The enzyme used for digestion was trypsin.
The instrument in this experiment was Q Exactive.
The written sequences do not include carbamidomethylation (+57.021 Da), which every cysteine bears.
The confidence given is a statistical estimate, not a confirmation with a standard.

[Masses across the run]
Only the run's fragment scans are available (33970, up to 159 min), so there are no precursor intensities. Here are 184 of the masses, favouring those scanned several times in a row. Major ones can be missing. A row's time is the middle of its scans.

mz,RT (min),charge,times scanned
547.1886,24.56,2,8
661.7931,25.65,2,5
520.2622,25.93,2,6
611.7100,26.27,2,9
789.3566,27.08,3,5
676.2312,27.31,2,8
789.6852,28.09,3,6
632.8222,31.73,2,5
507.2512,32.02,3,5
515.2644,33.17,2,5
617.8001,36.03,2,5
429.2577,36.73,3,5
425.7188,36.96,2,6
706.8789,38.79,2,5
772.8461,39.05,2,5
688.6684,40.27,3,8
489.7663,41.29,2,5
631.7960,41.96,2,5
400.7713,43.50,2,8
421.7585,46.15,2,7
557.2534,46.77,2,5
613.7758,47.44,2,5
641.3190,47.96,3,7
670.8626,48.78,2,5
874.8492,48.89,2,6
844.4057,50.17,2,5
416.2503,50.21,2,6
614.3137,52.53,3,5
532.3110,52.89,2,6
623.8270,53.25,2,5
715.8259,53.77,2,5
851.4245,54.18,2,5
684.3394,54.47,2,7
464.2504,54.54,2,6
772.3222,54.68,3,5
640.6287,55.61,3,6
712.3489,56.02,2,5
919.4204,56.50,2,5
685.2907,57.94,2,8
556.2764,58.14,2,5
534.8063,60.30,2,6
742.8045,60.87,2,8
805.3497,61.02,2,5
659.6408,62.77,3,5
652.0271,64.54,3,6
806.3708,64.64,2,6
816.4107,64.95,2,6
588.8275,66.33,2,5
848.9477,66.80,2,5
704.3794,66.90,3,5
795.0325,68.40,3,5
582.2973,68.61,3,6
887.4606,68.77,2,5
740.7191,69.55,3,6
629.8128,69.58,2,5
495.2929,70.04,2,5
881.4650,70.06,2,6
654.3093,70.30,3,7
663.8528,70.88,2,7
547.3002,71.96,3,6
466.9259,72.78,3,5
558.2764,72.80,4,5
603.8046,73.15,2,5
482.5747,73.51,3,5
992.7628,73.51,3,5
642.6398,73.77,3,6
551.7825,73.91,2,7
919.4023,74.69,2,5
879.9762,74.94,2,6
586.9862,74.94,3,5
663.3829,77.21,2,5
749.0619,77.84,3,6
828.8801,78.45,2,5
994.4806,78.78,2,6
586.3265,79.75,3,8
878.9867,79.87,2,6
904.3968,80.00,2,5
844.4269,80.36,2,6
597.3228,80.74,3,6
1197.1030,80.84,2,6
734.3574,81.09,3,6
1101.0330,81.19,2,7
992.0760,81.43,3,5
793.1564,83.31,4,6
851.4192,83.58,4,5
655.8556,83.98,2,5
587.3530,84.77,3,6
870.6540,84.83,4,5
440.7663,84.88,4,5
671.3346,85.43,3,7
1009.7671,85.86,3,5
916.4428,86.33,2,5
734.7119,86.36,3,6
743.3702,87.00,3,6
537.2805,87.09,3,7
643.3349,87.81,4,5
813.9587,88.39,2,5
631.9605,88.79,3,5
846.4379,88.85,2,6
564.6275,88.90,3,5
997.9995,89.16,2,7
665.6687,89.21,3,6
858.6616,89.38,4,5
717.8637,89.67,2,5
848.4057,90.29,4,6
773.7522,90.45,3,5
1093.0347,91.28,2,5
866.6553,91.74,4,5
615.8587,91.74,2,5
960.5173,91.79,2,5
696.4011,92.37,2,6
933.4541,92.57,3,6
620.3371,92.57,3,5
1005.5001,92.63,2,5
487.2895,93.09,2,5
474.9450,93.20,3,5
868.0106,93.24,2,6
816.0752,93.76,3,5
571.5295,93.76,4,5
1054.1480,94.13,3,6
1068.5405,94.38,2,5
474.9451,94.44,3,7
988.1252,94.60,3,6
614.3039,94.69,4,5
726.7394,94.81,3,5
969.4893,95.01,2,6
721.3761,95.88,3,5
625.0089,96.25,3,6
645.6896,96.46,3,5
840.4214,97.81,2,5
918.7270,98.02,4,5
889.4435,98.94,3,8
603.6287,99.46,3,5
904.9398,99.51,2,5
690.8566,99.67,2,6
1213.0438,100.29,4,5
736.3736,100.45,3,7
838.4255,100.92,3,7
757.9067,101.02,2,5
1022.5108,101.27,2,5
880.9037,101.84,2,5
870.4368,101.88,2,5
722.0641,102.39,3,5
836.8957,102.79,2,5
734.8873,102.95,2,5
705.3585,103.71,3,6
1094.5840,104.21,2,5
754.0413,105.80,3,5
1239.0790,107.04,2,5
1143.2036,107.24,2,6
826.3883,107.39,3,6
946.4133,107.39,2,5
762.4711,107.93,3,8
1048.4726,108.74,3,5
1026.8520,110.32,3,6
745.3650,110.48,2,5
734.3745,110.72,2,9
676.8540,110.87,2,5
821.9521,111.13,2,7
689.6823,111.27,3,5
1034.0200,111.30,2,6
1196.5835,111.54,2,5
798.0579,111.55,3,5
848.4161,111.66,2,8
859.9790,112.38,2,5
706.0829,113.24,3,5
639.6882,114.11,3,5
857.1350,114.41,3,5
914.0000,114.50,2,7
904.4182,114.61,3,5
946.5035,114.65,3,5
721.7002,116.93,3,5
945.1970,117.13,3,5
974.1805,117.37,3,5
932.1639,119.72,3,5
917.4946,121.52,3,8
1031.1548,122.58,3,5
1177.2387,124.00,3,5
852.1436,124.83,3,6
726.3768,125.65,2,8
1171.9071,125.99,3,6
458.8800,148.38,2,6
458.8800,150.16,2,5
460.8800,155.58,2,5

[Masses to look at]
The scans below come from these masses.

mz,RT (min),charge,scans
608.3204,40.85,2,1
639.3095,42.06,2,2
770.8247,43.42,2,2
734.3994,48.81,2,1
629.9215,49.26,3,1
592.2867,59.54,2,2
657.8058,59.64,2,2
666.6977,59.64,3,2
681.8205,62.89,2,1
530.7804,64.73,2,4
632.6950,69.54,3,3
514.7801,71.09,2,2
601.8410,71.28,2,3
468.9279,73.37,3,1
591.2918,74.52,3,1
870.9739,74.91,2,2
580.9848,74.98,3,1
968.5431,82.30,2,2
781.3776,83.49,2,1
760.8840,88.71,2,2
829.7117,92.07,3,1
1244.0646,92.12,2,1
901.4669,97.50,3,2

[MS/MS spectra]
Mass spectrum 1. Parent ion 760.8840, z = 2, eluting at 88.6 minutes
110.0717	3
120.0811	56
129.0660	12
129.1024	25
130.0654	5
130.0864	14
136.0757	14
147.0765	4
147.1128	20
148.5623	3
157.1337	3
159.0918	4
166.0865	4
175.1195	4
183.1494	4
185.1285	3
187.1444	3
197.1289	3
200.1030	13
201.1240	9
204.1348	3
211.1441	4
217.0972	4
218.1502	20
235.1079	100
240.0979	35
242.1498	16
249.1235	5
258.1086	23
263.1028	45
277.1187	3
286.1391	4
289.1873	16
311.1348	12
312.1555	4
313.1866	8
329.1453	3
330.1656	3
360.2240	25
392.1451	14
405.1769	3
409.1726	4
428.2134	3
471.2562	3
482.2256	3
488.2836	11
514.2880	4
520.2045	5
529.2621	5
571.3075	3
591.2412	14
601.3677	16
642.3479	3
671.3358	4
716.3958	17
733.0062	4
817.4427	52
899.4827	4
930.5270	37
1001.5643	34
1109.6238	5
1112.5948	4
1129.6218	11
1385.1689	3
Marked peaks:
mz,ion
175.1195,y1
488.2836,y4
930.5270,y8
1001.5643,y9
258.1086,b2
520.2045,b4
591.2412,b5
471.2562,y4-17
240.0979,b2-18
120.0811,immonium F
Putative IDs: {"EQDFAVELTEIAR": "45%", "other": "55%"}

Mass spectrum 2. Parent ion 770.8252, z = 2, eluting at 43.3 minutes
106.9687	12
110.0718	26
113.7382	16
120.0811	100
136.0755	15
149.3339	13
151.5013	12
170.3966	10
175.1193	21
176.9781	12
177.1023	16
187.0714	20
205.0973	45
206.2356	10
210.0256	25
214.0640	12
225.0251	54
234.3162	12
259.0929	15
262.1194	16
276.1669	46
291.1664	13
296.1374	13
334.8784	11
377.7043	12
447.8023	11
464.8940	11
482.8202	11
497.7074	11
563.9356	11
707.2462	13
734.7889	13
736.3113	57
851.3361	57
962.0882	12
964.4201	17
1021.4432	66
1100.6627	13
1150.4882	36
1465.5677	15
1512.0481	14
Marked peaks:
mz,ion
175.1193,y1
276.1669,y2
736.3113,y6
851.3361,y7
964.4201,y8
1021.4432,y9
1150.4882,y10
205.0973,b2
262.1194,b3
177.1023,a2
187.0714,internal GE
259.0929,internal EE
120.0811,immonium F
Putative IDs: {"FGGEEGLDSDEETR": "99%"}

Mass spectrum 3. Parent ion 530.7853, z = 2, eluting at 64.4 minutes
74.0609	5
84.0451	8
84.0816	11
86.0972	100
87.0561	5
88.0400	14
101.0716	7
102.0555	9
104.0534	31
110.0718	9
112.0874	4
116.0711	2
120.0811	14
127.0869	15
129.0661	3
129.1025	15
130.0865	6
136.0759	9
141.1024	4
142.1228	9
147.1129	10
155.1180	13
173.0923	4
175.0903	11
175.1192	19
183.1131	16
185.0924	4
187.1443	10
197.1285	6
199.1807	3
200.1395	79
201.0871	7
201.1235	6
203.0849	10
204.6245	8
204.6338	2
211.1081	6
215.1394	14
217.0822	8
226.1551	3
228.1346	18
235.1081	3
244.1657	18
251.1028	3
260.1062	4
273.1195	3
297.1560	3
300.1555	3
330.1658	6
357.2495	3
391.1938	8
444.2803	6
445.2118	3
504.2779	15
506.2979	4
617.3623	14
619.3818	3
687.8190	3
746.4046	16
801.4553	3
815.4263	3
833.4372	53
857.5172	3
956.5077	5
Marked peaks:
mz,ion
175.1192,y1
391.1938,y3
504.2779,y4
617.3623,y5
746.4046,y6
833.4372,y7
228.1346,b2
815.4263,y7-18
211.1081,b2-17
297.1560,b3-18
87.0561,a1
200.1395,a2
183.1131,internal LS-18
201.1235,internal LS
217.0822,internal SE
330.1658,internal LSE
84.0451,immonium E-18
86.0972,immonium L/I
102.0555,immonium E
112.0874,immonium R-17
Putative IDs: {"NLSEILSER": "99%"}

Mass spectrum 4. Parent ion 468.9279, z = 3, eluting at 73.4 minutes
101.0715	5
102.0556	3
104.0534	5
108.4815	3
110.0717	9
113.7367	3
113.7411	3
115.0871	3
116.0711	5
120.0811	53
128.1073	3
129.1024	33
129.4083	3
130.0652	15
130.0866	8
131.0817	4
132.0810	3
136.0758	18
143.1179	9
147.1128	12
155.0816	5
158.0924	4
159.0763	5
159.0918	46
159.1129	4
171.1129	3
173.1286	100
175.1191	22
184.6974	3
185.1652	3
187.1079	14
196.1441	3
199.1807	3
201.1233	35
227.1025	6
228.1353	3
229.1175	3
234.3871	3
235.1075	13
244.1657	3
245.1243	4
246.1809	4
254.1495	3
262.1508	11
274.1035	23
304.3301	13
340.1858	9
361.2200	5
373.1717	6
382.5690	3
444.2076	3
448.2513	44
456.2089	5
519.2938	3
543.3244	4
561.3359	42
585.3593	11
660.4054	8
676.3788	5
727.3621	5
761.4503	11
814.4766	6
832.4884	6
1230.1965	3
Marked peaks:
mz,ion
175.1191,y1
262.1508,y2
361.2200,y3
448.2513,y4
561.3359,y5
660.4054,y6
761.4503,y7
832.4884,y8
201.1233,b2
158.0924,y1-17
245.1243,y2-17
543.3244,y5-18
814.4766,y8-18
456.2089,b5-18
727.3621,b8-18
173.1286,a2
131.0817,internal SA-28
143.1179,internal VA-28
159.0763,internal SA
159.1129,internal VS-28
171.1129,internal VA
187.1079,internal VS
274.1035,internal SAD
373.1717,internal VSAD
Putative IDs: {"TVSADVATVLSVSR": "99%"}

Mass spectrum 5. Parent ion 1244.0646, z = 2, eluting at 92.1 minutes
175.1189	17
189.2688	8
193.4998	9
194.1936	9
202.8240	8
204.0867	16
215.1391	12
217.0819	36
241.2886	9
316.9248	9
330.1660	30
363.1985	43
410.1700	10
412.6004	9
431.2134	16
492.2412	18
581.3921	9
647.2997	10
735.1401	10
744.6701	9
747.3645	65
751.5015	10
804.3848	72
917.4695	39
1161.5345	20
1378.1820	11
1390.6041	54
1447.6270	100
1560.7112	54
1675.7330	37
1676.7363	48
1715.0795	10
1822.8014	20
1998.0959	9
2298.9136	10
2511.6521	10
Marked peaks:
mz,ion
175.1189,y1
363.1985,y3
492.2412,y4
747.3645,y7
804.3848,y8
917.4695,y9
1161.5345,y11
1390.6041,y14
1447.6270,y15
1560.7112,y16
1675.7330,y17
1822.8014,y18
217.0819,b2
330.1660,b3
431.2134,b4
647.2997,b6-18
215.1391,internal IT
410.1700,internal FFD
1676.7363,y17 iso1
Putative IDs: {"SEITSFFDLGGGDEDLGPSAESTR": "99%"}

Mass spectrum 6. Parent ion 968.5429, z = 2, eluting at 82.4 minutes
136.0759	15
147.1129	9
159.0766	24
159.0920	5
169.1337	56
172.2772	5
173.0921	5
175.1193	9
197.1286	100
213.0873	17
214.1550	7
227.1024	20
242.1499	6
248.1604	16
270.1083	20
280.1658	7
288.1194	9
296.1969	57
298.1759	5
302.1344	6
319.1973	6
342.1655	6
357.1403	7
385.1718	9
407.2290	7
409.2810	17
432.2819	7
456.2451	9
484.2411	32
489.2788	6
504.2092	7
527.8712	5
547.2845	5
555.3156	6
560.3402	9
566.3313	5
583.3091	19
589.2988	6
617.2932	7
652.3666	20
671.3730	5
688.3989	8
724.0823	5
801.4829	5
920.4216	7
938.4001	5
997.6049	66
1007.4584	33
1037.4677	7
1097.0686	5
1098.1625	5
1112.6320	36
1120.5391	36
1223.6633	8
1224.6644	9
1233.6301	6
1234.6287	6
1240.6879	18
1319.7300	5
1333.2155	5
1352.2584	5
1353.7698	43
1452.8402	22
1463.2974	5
Marked peaks:
mz,ion
147.1129,y1
248.1604,y2
319.1973,y3
432.2819,y4
560.3402,y5
688.3989,y6
801.4829,y7
997.6049,y9
1112.6320,y10
1240.6879,y11
1353.7698,y12
1452.8402,y13
159.0766,b2
288.1194,b3
385.1718,b4
484.2411,b5
583.3091,b6
671.3730,y6-17
1223.6633,y11-17
270.1083,b3-18
456.2451,a5
555.3156,a6
296.1969,internal PVV
409.2810,internal PVVL
566.3313,internal PVLQQ
652.3666,internal PVVLQD
1224.6644,y11-17 iso1
Putative IDs: {"SAEPVVLQDPVLQQIATK": "99%"}

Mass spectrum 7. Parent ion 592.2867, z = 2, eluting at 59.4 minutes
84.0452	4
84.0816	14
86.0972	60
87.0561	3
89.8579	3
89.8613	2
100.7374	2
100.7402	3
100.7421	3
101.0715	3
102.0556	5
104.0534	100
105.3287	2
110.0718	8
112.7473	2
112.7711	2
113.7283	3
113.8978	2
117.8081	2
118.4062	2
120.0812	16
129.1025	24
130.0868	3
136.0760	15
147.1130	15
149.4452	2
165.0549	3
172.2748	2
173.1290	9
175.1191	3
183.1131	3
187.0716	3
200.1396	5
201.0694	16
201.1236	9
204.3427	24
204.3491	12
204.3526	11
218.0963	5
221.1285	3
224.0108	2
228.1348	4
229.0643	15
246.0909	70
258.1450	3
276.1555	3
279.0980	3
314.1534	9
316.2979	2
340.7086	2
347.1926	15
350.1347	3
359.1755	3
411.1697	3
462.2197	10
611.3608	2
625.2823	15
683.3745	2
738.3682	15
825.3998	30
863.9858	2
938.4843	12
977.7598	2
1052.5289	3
Marked peaks:
mz,ion
147.1130,y1
276.1555,y2
347.1926,y3
462.2197,y4
625.2823,y5
738.3682,y6
825.3998,y7
938.4843,y8
1052.5289,y9
246.0909,b2
359.1755,b3
129.1025,y1-18
130.0868,y1-17
258.1450,y2-18
229.0643,b2-17
218.0963,a2
173.1290,internal IS-28
183.1131,internal IS-18
187.0716,internal DA
200.1396,internal NI-28
201.1236,internal IS
228.1348,internal NI
279.0980,internal YD
350.1347,internal YDA
84.0452,immonium E-18
84.0816,immonium K-17
86.0972,immonium L/I
87.0561,immonium N
102.0556,immonium E
104.0534,immonium M
136.0760,immonium Y
Putative IDs: {"MNISLYDAEK": "99%"}

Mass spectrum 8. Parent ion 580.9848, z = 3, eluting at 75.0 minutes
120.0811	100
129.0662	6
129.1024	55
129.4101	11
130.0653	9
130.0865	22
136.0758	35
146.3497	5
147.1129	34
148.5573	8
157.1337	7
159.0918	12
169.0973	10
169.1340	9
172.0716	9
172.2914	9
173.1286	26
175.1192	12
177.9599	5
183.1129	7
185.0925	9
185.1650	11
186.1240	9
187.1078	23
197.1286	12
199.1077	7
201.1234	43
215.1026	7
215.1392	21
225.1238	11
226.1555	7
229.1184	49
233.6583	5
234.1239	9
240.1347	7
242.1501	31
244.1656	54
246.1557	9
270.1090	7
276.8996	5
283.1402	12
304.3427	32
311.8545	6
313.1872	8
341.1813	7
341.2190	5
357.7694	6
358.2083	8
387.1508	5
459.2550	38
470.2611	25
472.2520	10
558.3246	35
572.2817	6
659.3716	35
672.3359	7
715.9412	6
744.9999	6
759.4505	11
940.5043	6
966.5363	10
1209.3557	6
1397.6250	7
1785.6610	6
Marked peaks:
mz,ion
147.1129,y1
244.1656,y2
358.2083,y3
459.2550,y4
558.3246,y5
659.3716,y6
229.1184,b2
470.2611,b4
129.1024,y1-18
130.0865,y1-17
226.1555,y2-18
341.1813,y3-17
201.1234,a2
341.2190,internal QIV
387.1508,internal VGDD
Putative IDs: {"VEIQIVGDDLTVTNPK": "99%"}

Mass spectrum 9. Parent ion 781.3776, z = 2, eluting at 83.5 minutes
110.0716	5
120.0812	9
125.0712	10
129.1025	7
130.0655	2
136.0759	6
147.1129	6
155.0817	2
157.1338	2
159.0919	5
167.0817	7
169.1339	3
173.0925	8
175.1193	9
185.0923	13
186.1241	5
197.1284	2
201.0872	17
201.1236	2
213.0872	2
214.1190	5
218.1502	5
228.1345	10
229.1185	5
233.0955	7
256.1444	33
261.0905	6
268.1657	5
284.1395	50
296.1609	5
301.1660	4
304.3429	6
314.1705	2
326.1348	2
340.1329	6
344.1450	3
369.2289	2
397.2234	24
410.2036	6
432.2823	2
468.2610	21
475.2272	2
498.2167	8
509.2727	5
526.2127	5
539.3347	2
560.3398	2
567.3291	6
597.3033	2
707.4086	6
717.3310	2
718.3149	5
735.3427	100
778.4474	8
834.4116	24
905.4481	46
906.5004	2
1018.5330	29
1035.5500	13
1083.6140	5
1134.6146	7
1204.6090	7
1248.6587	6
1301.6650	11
Marked peaks:
mz,ion
175.1193,y1
475.2272,y4
735.3427,y6
834.4116,y7
905.4481,y8
1018.5330,y9
1204.6090,y10
1301.6650,y11
261.0905,b2
717.3310,y6-18
718.3149,y6-17
340.1329,b3-18
526.2127,b4-18
233.0955,a2
169.1339,internal VP-28
197.1284,internal VP
256.1444,internal PW-28
268.1657,internal AVP
284.1395,internal PW
397.2234,internal PWL
468.2610,internal PWLA
567.3291,internal PWLAV
136.0759,immonium Y
159.0919,immonium W
Putative IDs: {"EMPWLAVPYGNER": "99%"}
Likely also present: EAINVEQAFQTIAK, charge 2, m/z 781.42; its peaks: y1 147.1129, b2 201.0872, y2 218.1502, b3 314.1705, y4 432.2823, y5 560.3398, y6 707.4086, y7 778.4474, y8 906.5004, y9 1035.5500, y10 1134.6146, y11 1248.6587

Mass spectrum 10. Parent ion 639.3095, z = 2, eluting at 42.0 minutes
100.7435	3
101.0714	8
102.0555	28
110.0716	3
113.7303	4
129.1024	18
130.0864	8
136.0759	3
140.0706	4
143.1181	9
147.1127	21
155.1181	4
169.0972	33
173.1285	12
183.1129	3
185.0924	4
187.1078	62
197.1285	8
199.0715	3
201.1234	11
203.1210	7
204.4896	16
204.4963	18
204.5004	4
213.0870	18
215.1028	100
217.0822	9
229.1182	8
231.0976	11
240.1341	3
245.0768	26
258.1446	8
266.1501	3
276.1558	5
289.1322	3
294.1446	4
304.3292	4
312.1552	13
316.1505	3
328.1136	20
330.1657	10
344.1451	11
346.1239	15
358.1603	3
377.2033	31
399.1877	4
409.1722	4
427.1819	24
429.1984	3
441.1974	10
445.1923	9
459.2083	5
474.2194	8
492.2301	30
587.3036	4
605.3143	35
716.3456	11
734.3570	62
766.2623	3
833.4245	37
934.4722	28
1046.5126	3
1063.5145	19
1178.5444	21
Marked peaks:
mz,ion
147.1127,y1
276.1558,y2
377.2033,y3
492.2301,y4
605.3143,y5
734.3570,y6
833.4245,y7
934.4722,y8
1063.5145,y9
1178.5444,y10
215.1028,b2
344.1451,b3
445.1923,b4
129.1024,y1-18
130.0864,y1-17
258.1446,y2-18
474.2194,y4-18
587.3036,y5-18
716.3456,y6-18
427.1819,b4-18
187.1078,a2
316.1505,a3
173.1285,internal TV-28
183.1129,internal TV-18
199.0715,internal DT-18
201.1234,internal TV
213.0870,internal ET-18
217.0822,internal DT
229.1182,internal VE
231.0976,internal ET
245.0768,internal DE
312.1552,internal ETV-18
328.1136,internal DET-18
330.1657,internal ETV
346.1239,internal DET
358.1603,internal EID
459.2083,internal ETVE
102.0555,immonium E
Putative IDs: {"VDETVEIDTEK": "99%"}

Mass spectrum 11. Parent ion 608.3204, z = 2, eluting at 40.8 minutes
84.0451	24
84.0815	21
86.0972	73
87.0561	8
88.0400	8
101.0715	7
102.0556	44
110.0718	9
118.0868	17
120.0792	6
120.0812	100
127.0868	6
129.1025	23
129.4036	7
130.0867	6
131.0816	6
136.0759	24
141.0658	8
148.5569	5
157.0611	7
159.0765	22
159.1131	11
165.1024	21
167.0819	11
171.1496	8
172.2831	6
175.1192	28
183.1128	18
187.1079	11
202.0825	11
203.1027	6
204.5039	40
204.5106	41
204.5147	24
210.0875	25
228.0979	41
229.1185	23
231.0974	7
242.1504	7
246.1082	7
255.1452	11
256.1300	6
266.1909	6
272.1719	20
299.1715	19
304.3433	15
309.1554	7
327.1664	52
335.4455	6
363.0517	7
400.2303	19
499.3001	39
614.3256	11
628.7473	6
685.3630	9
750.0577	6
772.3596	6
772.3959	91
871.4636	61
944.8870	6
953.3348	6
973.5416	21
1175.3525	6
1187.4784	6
Marked peaks:
mz,ion
175.1192,y1
272.1719,y2
400.2303,y4
499.3001,y5
614.3256,y6
685.3630,y7
772.3959,y8
871.4636,y9
159.0765,b2
246.1082,b3
255.1452,y2-17
141.0658,b2-18
228.0979,b3-18
327.1664,b4-18
131.0816,a2
88.0400,immonium D
Putative IDs: {"ASSVVSADVGAPR": "99%"}

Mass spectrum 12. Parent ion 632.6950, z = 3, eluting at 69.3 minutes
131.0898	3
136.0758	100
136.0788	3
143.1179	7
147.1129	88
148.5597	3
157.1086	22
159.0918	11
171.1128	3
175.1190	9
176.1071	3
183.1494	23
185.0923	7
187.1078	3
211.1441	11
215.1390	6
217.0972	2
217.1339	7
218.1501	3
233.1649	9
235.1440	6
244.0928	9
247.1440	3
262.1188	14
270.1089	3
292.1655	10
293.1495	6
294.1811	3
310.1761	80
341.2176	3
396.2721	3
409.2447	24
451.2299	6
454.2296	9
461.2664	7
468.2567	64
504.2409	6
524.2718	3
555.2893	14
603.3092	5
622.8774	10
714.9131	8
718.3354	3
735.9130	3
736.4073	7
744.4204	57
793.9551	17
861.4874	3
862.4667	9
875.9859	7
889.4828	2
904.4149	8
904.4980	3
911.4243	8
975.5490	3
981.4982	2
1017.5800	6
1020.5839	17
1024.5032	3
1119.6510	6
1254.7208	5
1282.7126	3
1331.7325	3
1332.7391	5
Marked peaks:
mz,ion
147.1129,y1
310.1761,y2
409.2447,y3
524.2718,y4
862.4667,y7
975.5490,y8
714.9131,y12^2+
468.2567,b4
555.2893,b5
461.2664,b8^2+
622.8774,b11^2+
744.4204,b13^2+
793.9551,b14^2+
292.1655,y2-18
293.1495,y2-17
861.4874,y15-18^2+
451.2299,b4-17
904.4980,b8-17
1017.5800,b9-17
735.9130,b13-17^2+
183.1494,internal PL-28
185.0923,internal SP
211.1441,internal PL
244.0928,internal QD
454.2296,internal PLQD
136.0758,immonium Y
Putative IDs: {"RPVDSPLRLPLQDVYK": "99%"}

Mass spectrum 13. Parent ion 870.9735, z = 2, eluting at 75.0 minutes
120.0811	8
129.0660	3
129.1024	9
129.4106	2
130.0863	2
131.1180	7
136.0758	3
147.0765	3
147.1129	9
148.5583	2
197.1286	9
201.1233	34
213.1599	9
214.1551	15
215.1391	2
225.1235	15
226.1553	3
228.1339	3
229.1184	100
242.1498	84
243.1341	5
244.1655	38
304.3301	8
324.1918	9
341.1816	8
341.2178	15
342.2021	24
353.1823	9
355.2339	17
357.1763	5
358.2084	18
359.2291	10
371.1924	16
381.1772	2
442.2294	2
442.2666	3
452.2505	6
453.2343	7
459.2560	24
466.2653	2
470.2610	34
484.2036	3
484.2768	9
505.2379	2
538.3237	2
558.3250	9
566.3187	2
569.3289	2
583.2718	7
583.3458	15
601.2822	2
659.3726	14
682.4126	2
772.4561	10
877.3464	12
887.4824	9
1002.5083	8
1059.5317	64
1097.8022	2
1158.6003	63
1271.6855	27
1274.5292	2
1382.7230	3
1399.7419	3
The same neutral mass as scan 8, at another charge and at about the same time. The peaks in common include that scan's b2, b4, y1, y2, y3, y4, y5 and y6.
Marked peaks:
mz,ion
147.1129,y1
244.1655,y2
358.2084,y3
459.2560,y4
558.3250,y5
659.3726,y6
772.4561,y7
887.4824,y8
1002.5083,y9
1059.5317,y10
1158.6003,y11
1271.6855,y12
1399.7419,y13
229.1184,b2
342.2021,b3
470.2610,b4
583.3458,b5
682.4126,b6
129.1024,y1-18
130.0863,y1-17
226.1553,y2-18
341.1816,y3-17
442.2294,y4-17
1382.7230,y13-17
324.1918,b3-18
452.2505,b4-18
453.2343,b4-17
566.3187,b5-17
201.1233,a2
442.2666,a4
197.1286,internal LT-18
213.1599,internal IV
214.1551,internal IQ-28
215.1391,internal LT
225.1235,internal EI-18
242.1498,internal IQ
243.1341,internal EI
341.2178,internal QIV
353.1823,internal EIQ-18
355.2339,internal IQI
371.1924,internal EIQ
484.2768,internal EIQI
Putative IDs: {"VEIQIVGDDLTVTNPK": "99%"}

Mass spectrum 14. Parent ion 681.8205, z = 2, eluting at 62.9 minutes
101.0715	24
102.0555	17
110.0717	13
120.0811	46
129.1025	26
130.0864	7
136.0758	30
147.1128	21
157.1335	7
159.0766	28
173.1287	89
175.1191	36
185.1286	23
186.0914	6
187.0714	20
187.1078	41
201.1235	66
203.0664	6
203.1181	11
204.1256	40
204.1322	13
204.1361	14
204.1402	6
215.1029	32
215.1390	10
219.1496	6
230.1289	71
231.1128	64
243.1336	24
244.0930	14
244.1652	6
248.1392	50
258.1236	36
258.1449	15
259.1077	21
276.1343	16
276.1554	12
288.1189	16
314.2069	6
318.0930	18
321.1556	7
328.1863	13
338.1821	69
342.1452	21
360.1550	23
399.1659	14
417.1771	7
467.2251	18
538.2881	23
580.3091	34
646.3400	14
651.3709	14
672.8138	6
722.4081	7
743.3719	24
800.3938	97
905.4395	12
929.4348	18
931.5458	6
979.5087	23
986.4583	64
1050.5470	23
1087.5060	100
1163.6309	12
Marked peaks:
mz,ion
175.1191,y1
338.1821,y2
467.2251,y3
580.3091,y4
743.3719,y5
800.3938,y6
929.4348,y7
986.4583,y8
1087.5060,y9
276.1343,b2
321.1556,y2-17
258.1236,b2-18
259.1077,b2-17
360.1550,b3-17
417.1771,b4-17
101.0715,a1
248.1392,a2
672.8138,precursor-18^2+
159.0766,internal TG
187.0714,internal GE
215.1390,internal LE-28
243.1336,internal LE
244.0930,internal GEG
288.1189,internal TGE
102.0555,immonium E
120.0811,immonium F
136.0758,immonium Y
Putative IDs: {"QFTGEGYLEYR": "99%"}
Likely also present: SIIAEQAIYVEK, charge 2, m/z 682.38; its peaks: y1 147.1128, b2 201.1235, y2 276.1554, b3 314.2069, y4 538.2881, y5 651.3709, y6 722.4081, y8 979.5087, y9 1050.5470, y10 1163.6309

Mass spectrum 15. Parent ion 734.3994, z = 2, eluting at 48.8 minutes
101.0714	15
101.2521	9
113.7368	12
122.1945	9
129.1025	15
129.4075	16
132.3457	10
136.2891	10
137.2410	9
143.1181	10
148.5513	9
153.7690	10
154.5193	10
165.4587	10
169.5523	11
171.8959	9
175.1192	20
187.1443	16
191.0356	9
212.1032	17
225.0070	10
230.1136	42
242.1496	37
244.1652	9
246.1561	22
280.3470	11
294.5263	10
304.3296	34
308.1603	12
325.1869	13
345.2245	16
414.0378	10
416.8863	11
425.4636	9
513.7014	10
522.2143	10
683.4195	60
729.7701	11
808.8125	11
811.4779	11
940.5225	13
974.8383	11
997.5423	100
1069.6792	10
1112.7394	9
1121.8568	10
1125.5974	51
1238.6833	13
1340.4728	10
Marked peaks:
mz,ion
175.1192,y1
246.1561,y2
345.2245,y3
683.4195,y6
811.4779,y7
940.5225,y8
997.5423,y9
1125.5974,y10
1238.6833,y11
230.1136,b2
212.1032,b2-18
325.1869,b3-18
101.0714,a1
242.1496,internal LQ
Putative IDs: {"QTLQGEQPLQVAR": "99%"}

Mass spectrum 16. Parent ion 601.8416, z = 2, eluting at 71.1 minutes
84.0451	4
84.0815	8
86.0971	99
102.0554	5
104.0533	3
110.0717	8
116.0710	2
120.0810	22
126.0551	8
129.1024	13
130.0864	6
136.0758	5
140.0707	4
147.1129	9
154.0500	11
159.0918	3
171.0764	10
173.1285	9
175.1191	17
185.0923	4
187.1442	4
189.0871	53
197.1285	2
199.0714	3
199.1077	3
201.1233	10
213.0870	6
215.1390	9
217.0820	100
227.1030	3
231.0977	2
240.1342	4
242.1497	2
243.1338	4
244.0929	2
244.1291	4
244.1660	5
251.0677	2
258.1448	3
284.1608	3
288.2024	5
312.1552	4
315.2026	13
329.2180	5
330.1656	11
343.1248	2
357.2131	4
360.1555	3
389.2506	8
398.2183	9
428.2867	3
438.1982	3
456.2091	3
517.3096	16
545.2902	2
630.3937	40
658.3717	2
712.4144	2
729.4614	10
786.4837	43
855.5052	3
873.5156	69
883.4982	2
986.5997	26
Marked peaks:
mz,ion
175.1191,y1
288.2024,y2
389.2506,y3
517.3096,y4
630.3937,y5
729.4614,y6
786.4837,y7
873.5156,y8
986.5997,y9
217.0820,b2
330.1656,b3
855.5052,y8-18
199.0714,b2-18
312.1552,b3-18
456.2091,b5-18
189.0871,a2
173.1285,internal LS-28
187.1442,internal TL-28
197.1285,internal TL-18
201.1233,internal LS
215.1390,internal TL
240.1342,internal LSG-18
242.1497,internal IQ
243.1338,internal EL
244.1291,internal SGV
258.1448,internal LSG
357.2131,internal LSGV
84.0451,immonium E-18
86.0971,immonium L/I
102.0554,immonium E
Putative IDs: {"SELSGVIQTLR": "99%"}

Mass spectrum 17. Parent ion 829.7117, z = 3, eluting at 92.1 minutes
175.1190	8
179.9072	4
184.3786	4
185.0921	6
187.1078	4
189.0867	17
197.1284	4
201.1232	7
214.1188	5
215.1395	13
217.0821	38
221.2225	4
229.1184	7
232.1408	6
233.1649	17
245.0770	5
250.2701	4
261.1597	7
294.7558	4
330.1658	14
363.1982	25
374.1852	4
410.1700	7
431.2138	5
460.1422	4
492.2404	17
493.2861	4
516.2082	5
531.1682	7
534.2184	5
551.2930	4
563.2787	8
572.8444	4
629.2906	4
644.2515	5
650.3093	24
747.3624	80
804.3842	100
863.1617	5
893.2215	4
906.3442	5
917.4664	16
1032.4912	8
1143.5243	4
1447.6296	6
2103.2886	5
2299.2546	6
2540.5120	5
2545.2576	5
The same neutral mass as scan 5, at another charge and at about the same time. Shared peaks include scan 5's b4, y1, y3, y4, y7, y8, y9 and y15.
Marked peaks:
mz,ion
175.1190,y1
363.1982,y3
492.2404,y4
563.2787,y5
650.3093,y6
747.3624,y7
374.1852,y7^2+
804.3842,y8
917.4664,y9
1032.4912,y10
1447.6296,y15
217.0821,b2
330.1658,b3
431.2138,b4
1143.5243,y11-18
189.0867,a2
185.0921,internal PS
197.1284,internal IT-18
201.1232,internal DL-28
215.1395,internal IT
229.1184,internal DL
245.0770,internal DE
410.1700,internal FFD
Putative IDs: {"SEITSFFDLGGGDEDLGPSAESTR": "99%"}

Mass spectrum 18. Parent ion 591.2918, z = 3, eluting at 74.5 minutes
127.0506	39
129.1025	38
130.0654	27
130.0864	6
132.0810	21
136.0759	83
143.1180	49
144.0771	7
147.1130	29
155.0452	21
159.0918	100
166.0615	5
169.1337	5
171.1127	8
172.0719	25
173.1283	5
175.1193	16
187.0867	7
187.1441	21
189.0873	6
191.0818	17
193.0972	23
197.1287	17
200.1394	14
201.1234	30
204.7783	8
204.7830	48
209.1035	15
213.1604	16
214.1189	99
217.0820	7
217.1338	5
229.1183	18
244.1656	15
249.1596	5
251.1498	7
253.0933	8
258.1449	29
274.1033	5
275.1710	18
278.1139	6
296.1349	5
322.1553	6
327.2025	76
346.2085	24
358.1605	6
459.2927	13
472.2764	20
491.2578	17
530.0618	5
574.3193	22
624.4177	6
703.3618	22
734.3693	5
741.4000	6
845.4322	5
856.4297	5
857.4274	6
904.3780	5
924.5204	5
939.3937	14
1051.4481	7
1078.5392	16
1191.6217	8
Marked peaks:
mz,ion
147.1130,y1
275.1710,y2
346.2085,y3
459.2927,y4
574.3193,y5
703.3618,y6
1078.5392,y9
1191.6217,y10
172.0719,b2
129.1025,y1-18
130.0864,y1-17
258.1449,y2-17
155.0452,b2-17
939.3937,b9-17
144.0771,a2
296.1349,internal SAH
358.1605,internal DLE
Putative IDs: {"GNNSAHLFDLEDLAQK": "99%"}

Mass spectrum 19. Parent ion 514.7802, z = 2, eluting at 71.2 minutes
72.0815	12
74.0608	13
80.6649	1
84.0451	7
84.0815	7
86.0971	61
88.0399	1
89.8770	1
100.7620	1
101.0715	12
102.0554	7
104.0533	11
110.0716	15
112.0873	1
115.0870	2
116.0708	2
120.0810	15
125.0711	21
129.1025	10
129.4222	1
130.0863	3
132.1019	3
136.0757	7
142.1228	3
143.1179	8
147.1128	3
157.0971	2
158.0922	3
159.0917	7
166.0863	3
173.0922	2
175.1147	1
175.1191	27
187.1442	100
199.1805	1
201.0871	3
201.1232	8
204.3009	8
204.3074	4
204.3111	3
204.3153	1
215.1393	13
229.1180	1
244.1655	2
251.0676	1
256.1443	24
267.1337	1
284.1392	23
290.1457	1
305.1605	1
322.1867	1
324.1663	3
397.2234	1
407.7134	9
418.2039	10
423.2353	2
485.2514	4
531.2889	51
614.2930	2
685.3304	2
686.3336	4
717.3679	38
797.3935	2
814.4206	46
Marked peaks:
mz,ion
175.1191,y1
290.1457,y2
418.2039,y3
531.2889,y4
717.3679,y5
814.4206,y6
407.7134,y6^2+
215.1393,b2
158.0922,y1-17
797.3935,y6-17
74.0608,a1
187.1442,a2
256.1443,internal PW-28
284.1392,internal PW
397.2234,internal LPW
84.0451,immonium Q-17
86.0971,immonium L/I
88.0399,immonium D
101.0715,immonium Q
112.0873,immonium R-17
159.0917,immonium W
Putative IDs: {"TLPWLQDR": "99%"}

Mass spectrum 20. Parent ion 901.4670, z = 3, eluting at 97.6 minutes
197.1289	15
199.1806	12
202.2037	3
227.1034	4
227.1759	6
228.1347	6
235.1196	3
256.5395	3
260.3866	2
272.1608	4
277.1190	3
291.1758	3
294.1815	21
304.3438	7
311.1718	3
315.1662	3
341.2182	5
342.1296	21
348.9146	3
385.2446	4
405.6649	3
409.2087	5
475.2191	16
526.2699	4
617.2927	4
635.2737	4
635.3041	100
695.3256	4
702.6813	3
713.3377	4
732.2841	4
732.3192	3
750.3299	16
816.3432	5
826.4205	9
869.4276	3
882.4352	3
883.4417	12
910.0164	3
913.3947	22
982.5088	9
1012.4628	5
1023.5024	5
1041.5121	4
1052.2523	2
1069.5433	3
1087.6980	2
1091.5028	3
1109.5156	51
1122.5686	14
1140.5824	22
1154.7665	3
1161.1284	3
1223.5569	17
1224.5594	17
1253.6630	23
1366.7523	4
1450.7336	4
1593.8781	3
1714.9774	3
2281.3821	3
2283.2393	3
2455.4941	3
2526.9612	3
Marked peaks:
mz,ion
294.1815,y2
409.2087,y3
635.3041,y5
750.3299,y6
913.3947,y7
1012.4628,y8
1109.5156,y9
1223.5569,y10
228.1347,b2
713.3377,b6
826.4205,b7
883.4417,b8
982.5088,b9
1069.5433,b10
1140.5824,b11
1253.6630,b12
1366.7523,b13
1593.8781,b15
617.2927,y5-18
732.3192,y6-18
1091.5028,y9-18
695.3256,b6-18
526.2699,b10-18^2+
1122.5686,b11-18
197.1289,internal PV
199.1806,internal LL-28
227.1034,internal PE
227.1759,internal LL
272.1608,internal SAL
311.1718,internal NPV
315.1662,internal SNL
341.2182,internal LLN
342.1296,internal DPE
385.2446,internal SALL
475.2191,internal PVYD
1224.5594,y10 iso1
Putative IDs: {"LNHFSNLGVSALLLNPVYDPEDFK": "99%"}

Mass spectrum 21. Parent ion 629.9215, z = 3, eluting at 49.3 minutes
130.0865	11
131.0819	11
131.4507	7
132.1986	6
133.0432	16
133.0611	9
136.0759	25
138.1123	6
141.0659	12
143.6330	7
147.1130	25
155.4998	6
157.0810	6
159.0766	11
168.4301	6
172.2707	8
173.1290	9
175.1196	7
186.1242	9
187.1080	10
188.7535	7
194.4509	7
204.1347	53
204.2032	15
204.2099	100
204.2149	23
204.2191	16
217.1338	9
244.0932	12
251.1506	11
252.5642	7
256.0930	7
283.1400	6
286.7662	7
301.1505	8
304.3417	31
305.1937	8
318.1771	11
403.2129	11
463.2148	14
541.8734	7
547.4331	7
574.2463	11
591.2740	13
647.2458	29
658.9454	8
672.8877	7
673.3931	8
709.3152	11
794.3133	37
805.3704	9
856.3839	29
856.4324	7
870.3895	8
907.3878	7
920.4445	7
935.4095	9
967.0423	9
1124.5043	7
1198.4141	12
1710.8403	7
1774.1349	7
Marked peaks:
mz,ion
147.1130,y1
204.1347,y2
463.2148,y5
591.2740,y6
805.3704,y8
647.2458,b5
794.3133,b6
1198.4141,b9
130.0865,y1-17
186.1242,y2-18
187.1080,y2-17
301.1505,y3-18
574.2463,y6-17
133.0432,immonium C(cam)
Putative IDs: {"DDREMFCEDVQSGDGK": "99%"}

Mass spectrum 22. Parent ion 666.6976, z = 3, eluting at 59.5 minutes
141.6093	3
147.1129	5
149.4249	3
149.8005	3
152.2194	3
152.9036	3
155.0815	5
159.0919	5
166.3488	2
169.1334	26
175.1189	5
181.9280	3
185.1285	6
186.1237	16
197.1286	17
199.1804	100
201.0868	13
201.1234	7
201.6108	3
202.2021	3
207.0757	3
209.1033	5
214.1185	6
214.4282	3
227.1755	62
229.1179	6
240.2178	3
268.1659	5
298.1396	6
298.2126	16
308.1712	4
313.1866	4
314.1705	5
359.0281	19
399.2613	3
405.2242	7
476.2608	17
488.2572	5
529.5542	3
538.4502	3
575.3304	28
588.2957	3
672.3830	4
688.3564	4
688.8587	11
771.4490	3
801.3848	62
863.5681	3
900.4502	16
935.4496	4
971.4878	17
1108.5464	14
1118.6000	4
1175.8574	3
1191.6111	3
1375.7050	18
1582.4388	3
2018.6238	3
Marked peaks:
mz,ion
175.1189,y1
488.2572,y4
801.3848,y7
900.4502,y8
971.4878,y9
1108.5464,y10
1375.7050,y13
688.3564,y13^2+
227.1755,b2
298.2126,b3
199.1804,a2
155.0815,internal PG
169.1334,internal PV-28
185.1285,internal LA
197.1286,internal PV
201.0868,internal AE
209.1033,internal HA
268.1659,internal PGI
298.1396,internal AEP
308.1712,internal GIH
314.1705,internal LAE
405.2242,internal PGIH
476.2608,internal PGIHA
575.3304,internal PGIHAV
Putative IDs: {"LLAEPVPGIHAVPSEQNAR": "99%"}

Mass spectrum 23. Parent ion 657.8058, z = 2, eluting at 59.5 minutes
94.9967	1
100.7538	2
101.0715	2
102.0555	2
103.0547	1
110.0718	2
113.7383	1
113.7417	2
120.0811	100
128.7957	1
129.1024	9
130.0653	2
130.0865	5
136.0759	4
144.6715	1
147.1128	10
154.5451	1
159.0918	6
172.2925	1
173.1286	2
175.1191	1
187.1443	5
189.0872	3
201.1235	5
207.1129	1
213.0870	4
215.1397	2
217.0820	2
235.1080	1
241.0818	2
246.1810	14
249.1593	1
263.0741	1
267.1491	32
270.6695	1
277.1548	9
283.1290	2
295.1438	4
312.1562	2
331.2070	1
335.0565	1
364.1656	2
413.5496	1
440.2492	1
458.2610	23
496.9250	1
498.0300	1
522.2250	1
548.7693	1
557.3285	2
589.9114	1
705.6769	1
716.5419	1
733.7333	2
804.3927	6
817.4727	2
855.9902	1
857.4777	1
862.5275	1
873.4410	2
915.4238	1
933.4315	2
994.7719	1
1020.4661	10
Marked peaks:
mz,ion
147.1128,y1
246.1810,y2
458.2610,y4
557.3285,y5
804.3927,y7
933.4315,y8
1020.4661,y9
295.1438,b2
129.1024,y1-18
130.0865,y1-17
440.2492,y4-18
915.4238,y8-18
364.1656,b3-18
267.1491,a2
189.0872,internal SE-28
207.1129,internal FS-28
213.0870,internal PN[+0.9840]
217.0820,internal SE
235.1080,internal FS
312.1562,internal VPN[+0.9840]
102.0555,immonium E
120.0811,immonium F
Putative IDs: {"FFSESCVPN[+0.9840]VK": "99%"}

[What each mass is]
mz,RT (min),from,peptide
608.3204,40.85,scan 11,ASSVVSADVGAPR
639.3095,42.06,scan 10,VDETVEIDTEK
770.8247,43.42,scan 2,FGGEEGLDSDEETR
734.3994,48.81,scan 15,QTLQGEQPLQVAR
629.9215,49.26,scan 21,DDREMFCEDVQSGDGK
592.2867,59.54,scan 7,MNISLYDAEK
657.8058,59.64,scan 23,FFSESCVPN[+0.9840]VK
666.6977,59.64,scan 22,LLAEPVPGIHAVPSEQNAR
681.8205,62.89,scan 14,QFTGEGYLEYR
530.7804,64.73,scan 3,NLSEILSER
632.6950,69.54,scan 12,RPVDSPLRLPLQDVYK
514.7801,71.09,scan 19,TLPWLQDR
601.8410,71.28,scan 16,SELSGVIQTLR
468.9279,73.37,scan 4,TVSADVATVLSVSR
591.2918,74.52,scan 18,GNNSAHLFDLEDLAQK
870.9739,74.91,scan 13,VEIQIVGDDLTVTNPK
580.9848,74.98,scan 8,VEIQIVGDDLTVTNPK
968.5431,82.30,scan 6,SAEPVVLQDPVLQQIATK
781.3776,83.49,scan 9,EMPWLAVPYGNER
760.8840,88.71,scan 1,EQDFAVELTEIAR (only a guess)
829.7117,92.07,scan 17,SEITSFFDLGGGDEDLGPSAESTR
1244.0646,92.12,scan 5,SEITSFFDLGGGDEDLGPSAESTR
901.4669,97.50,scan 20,LNHFSNLGVSALLLNPVYDPEDFK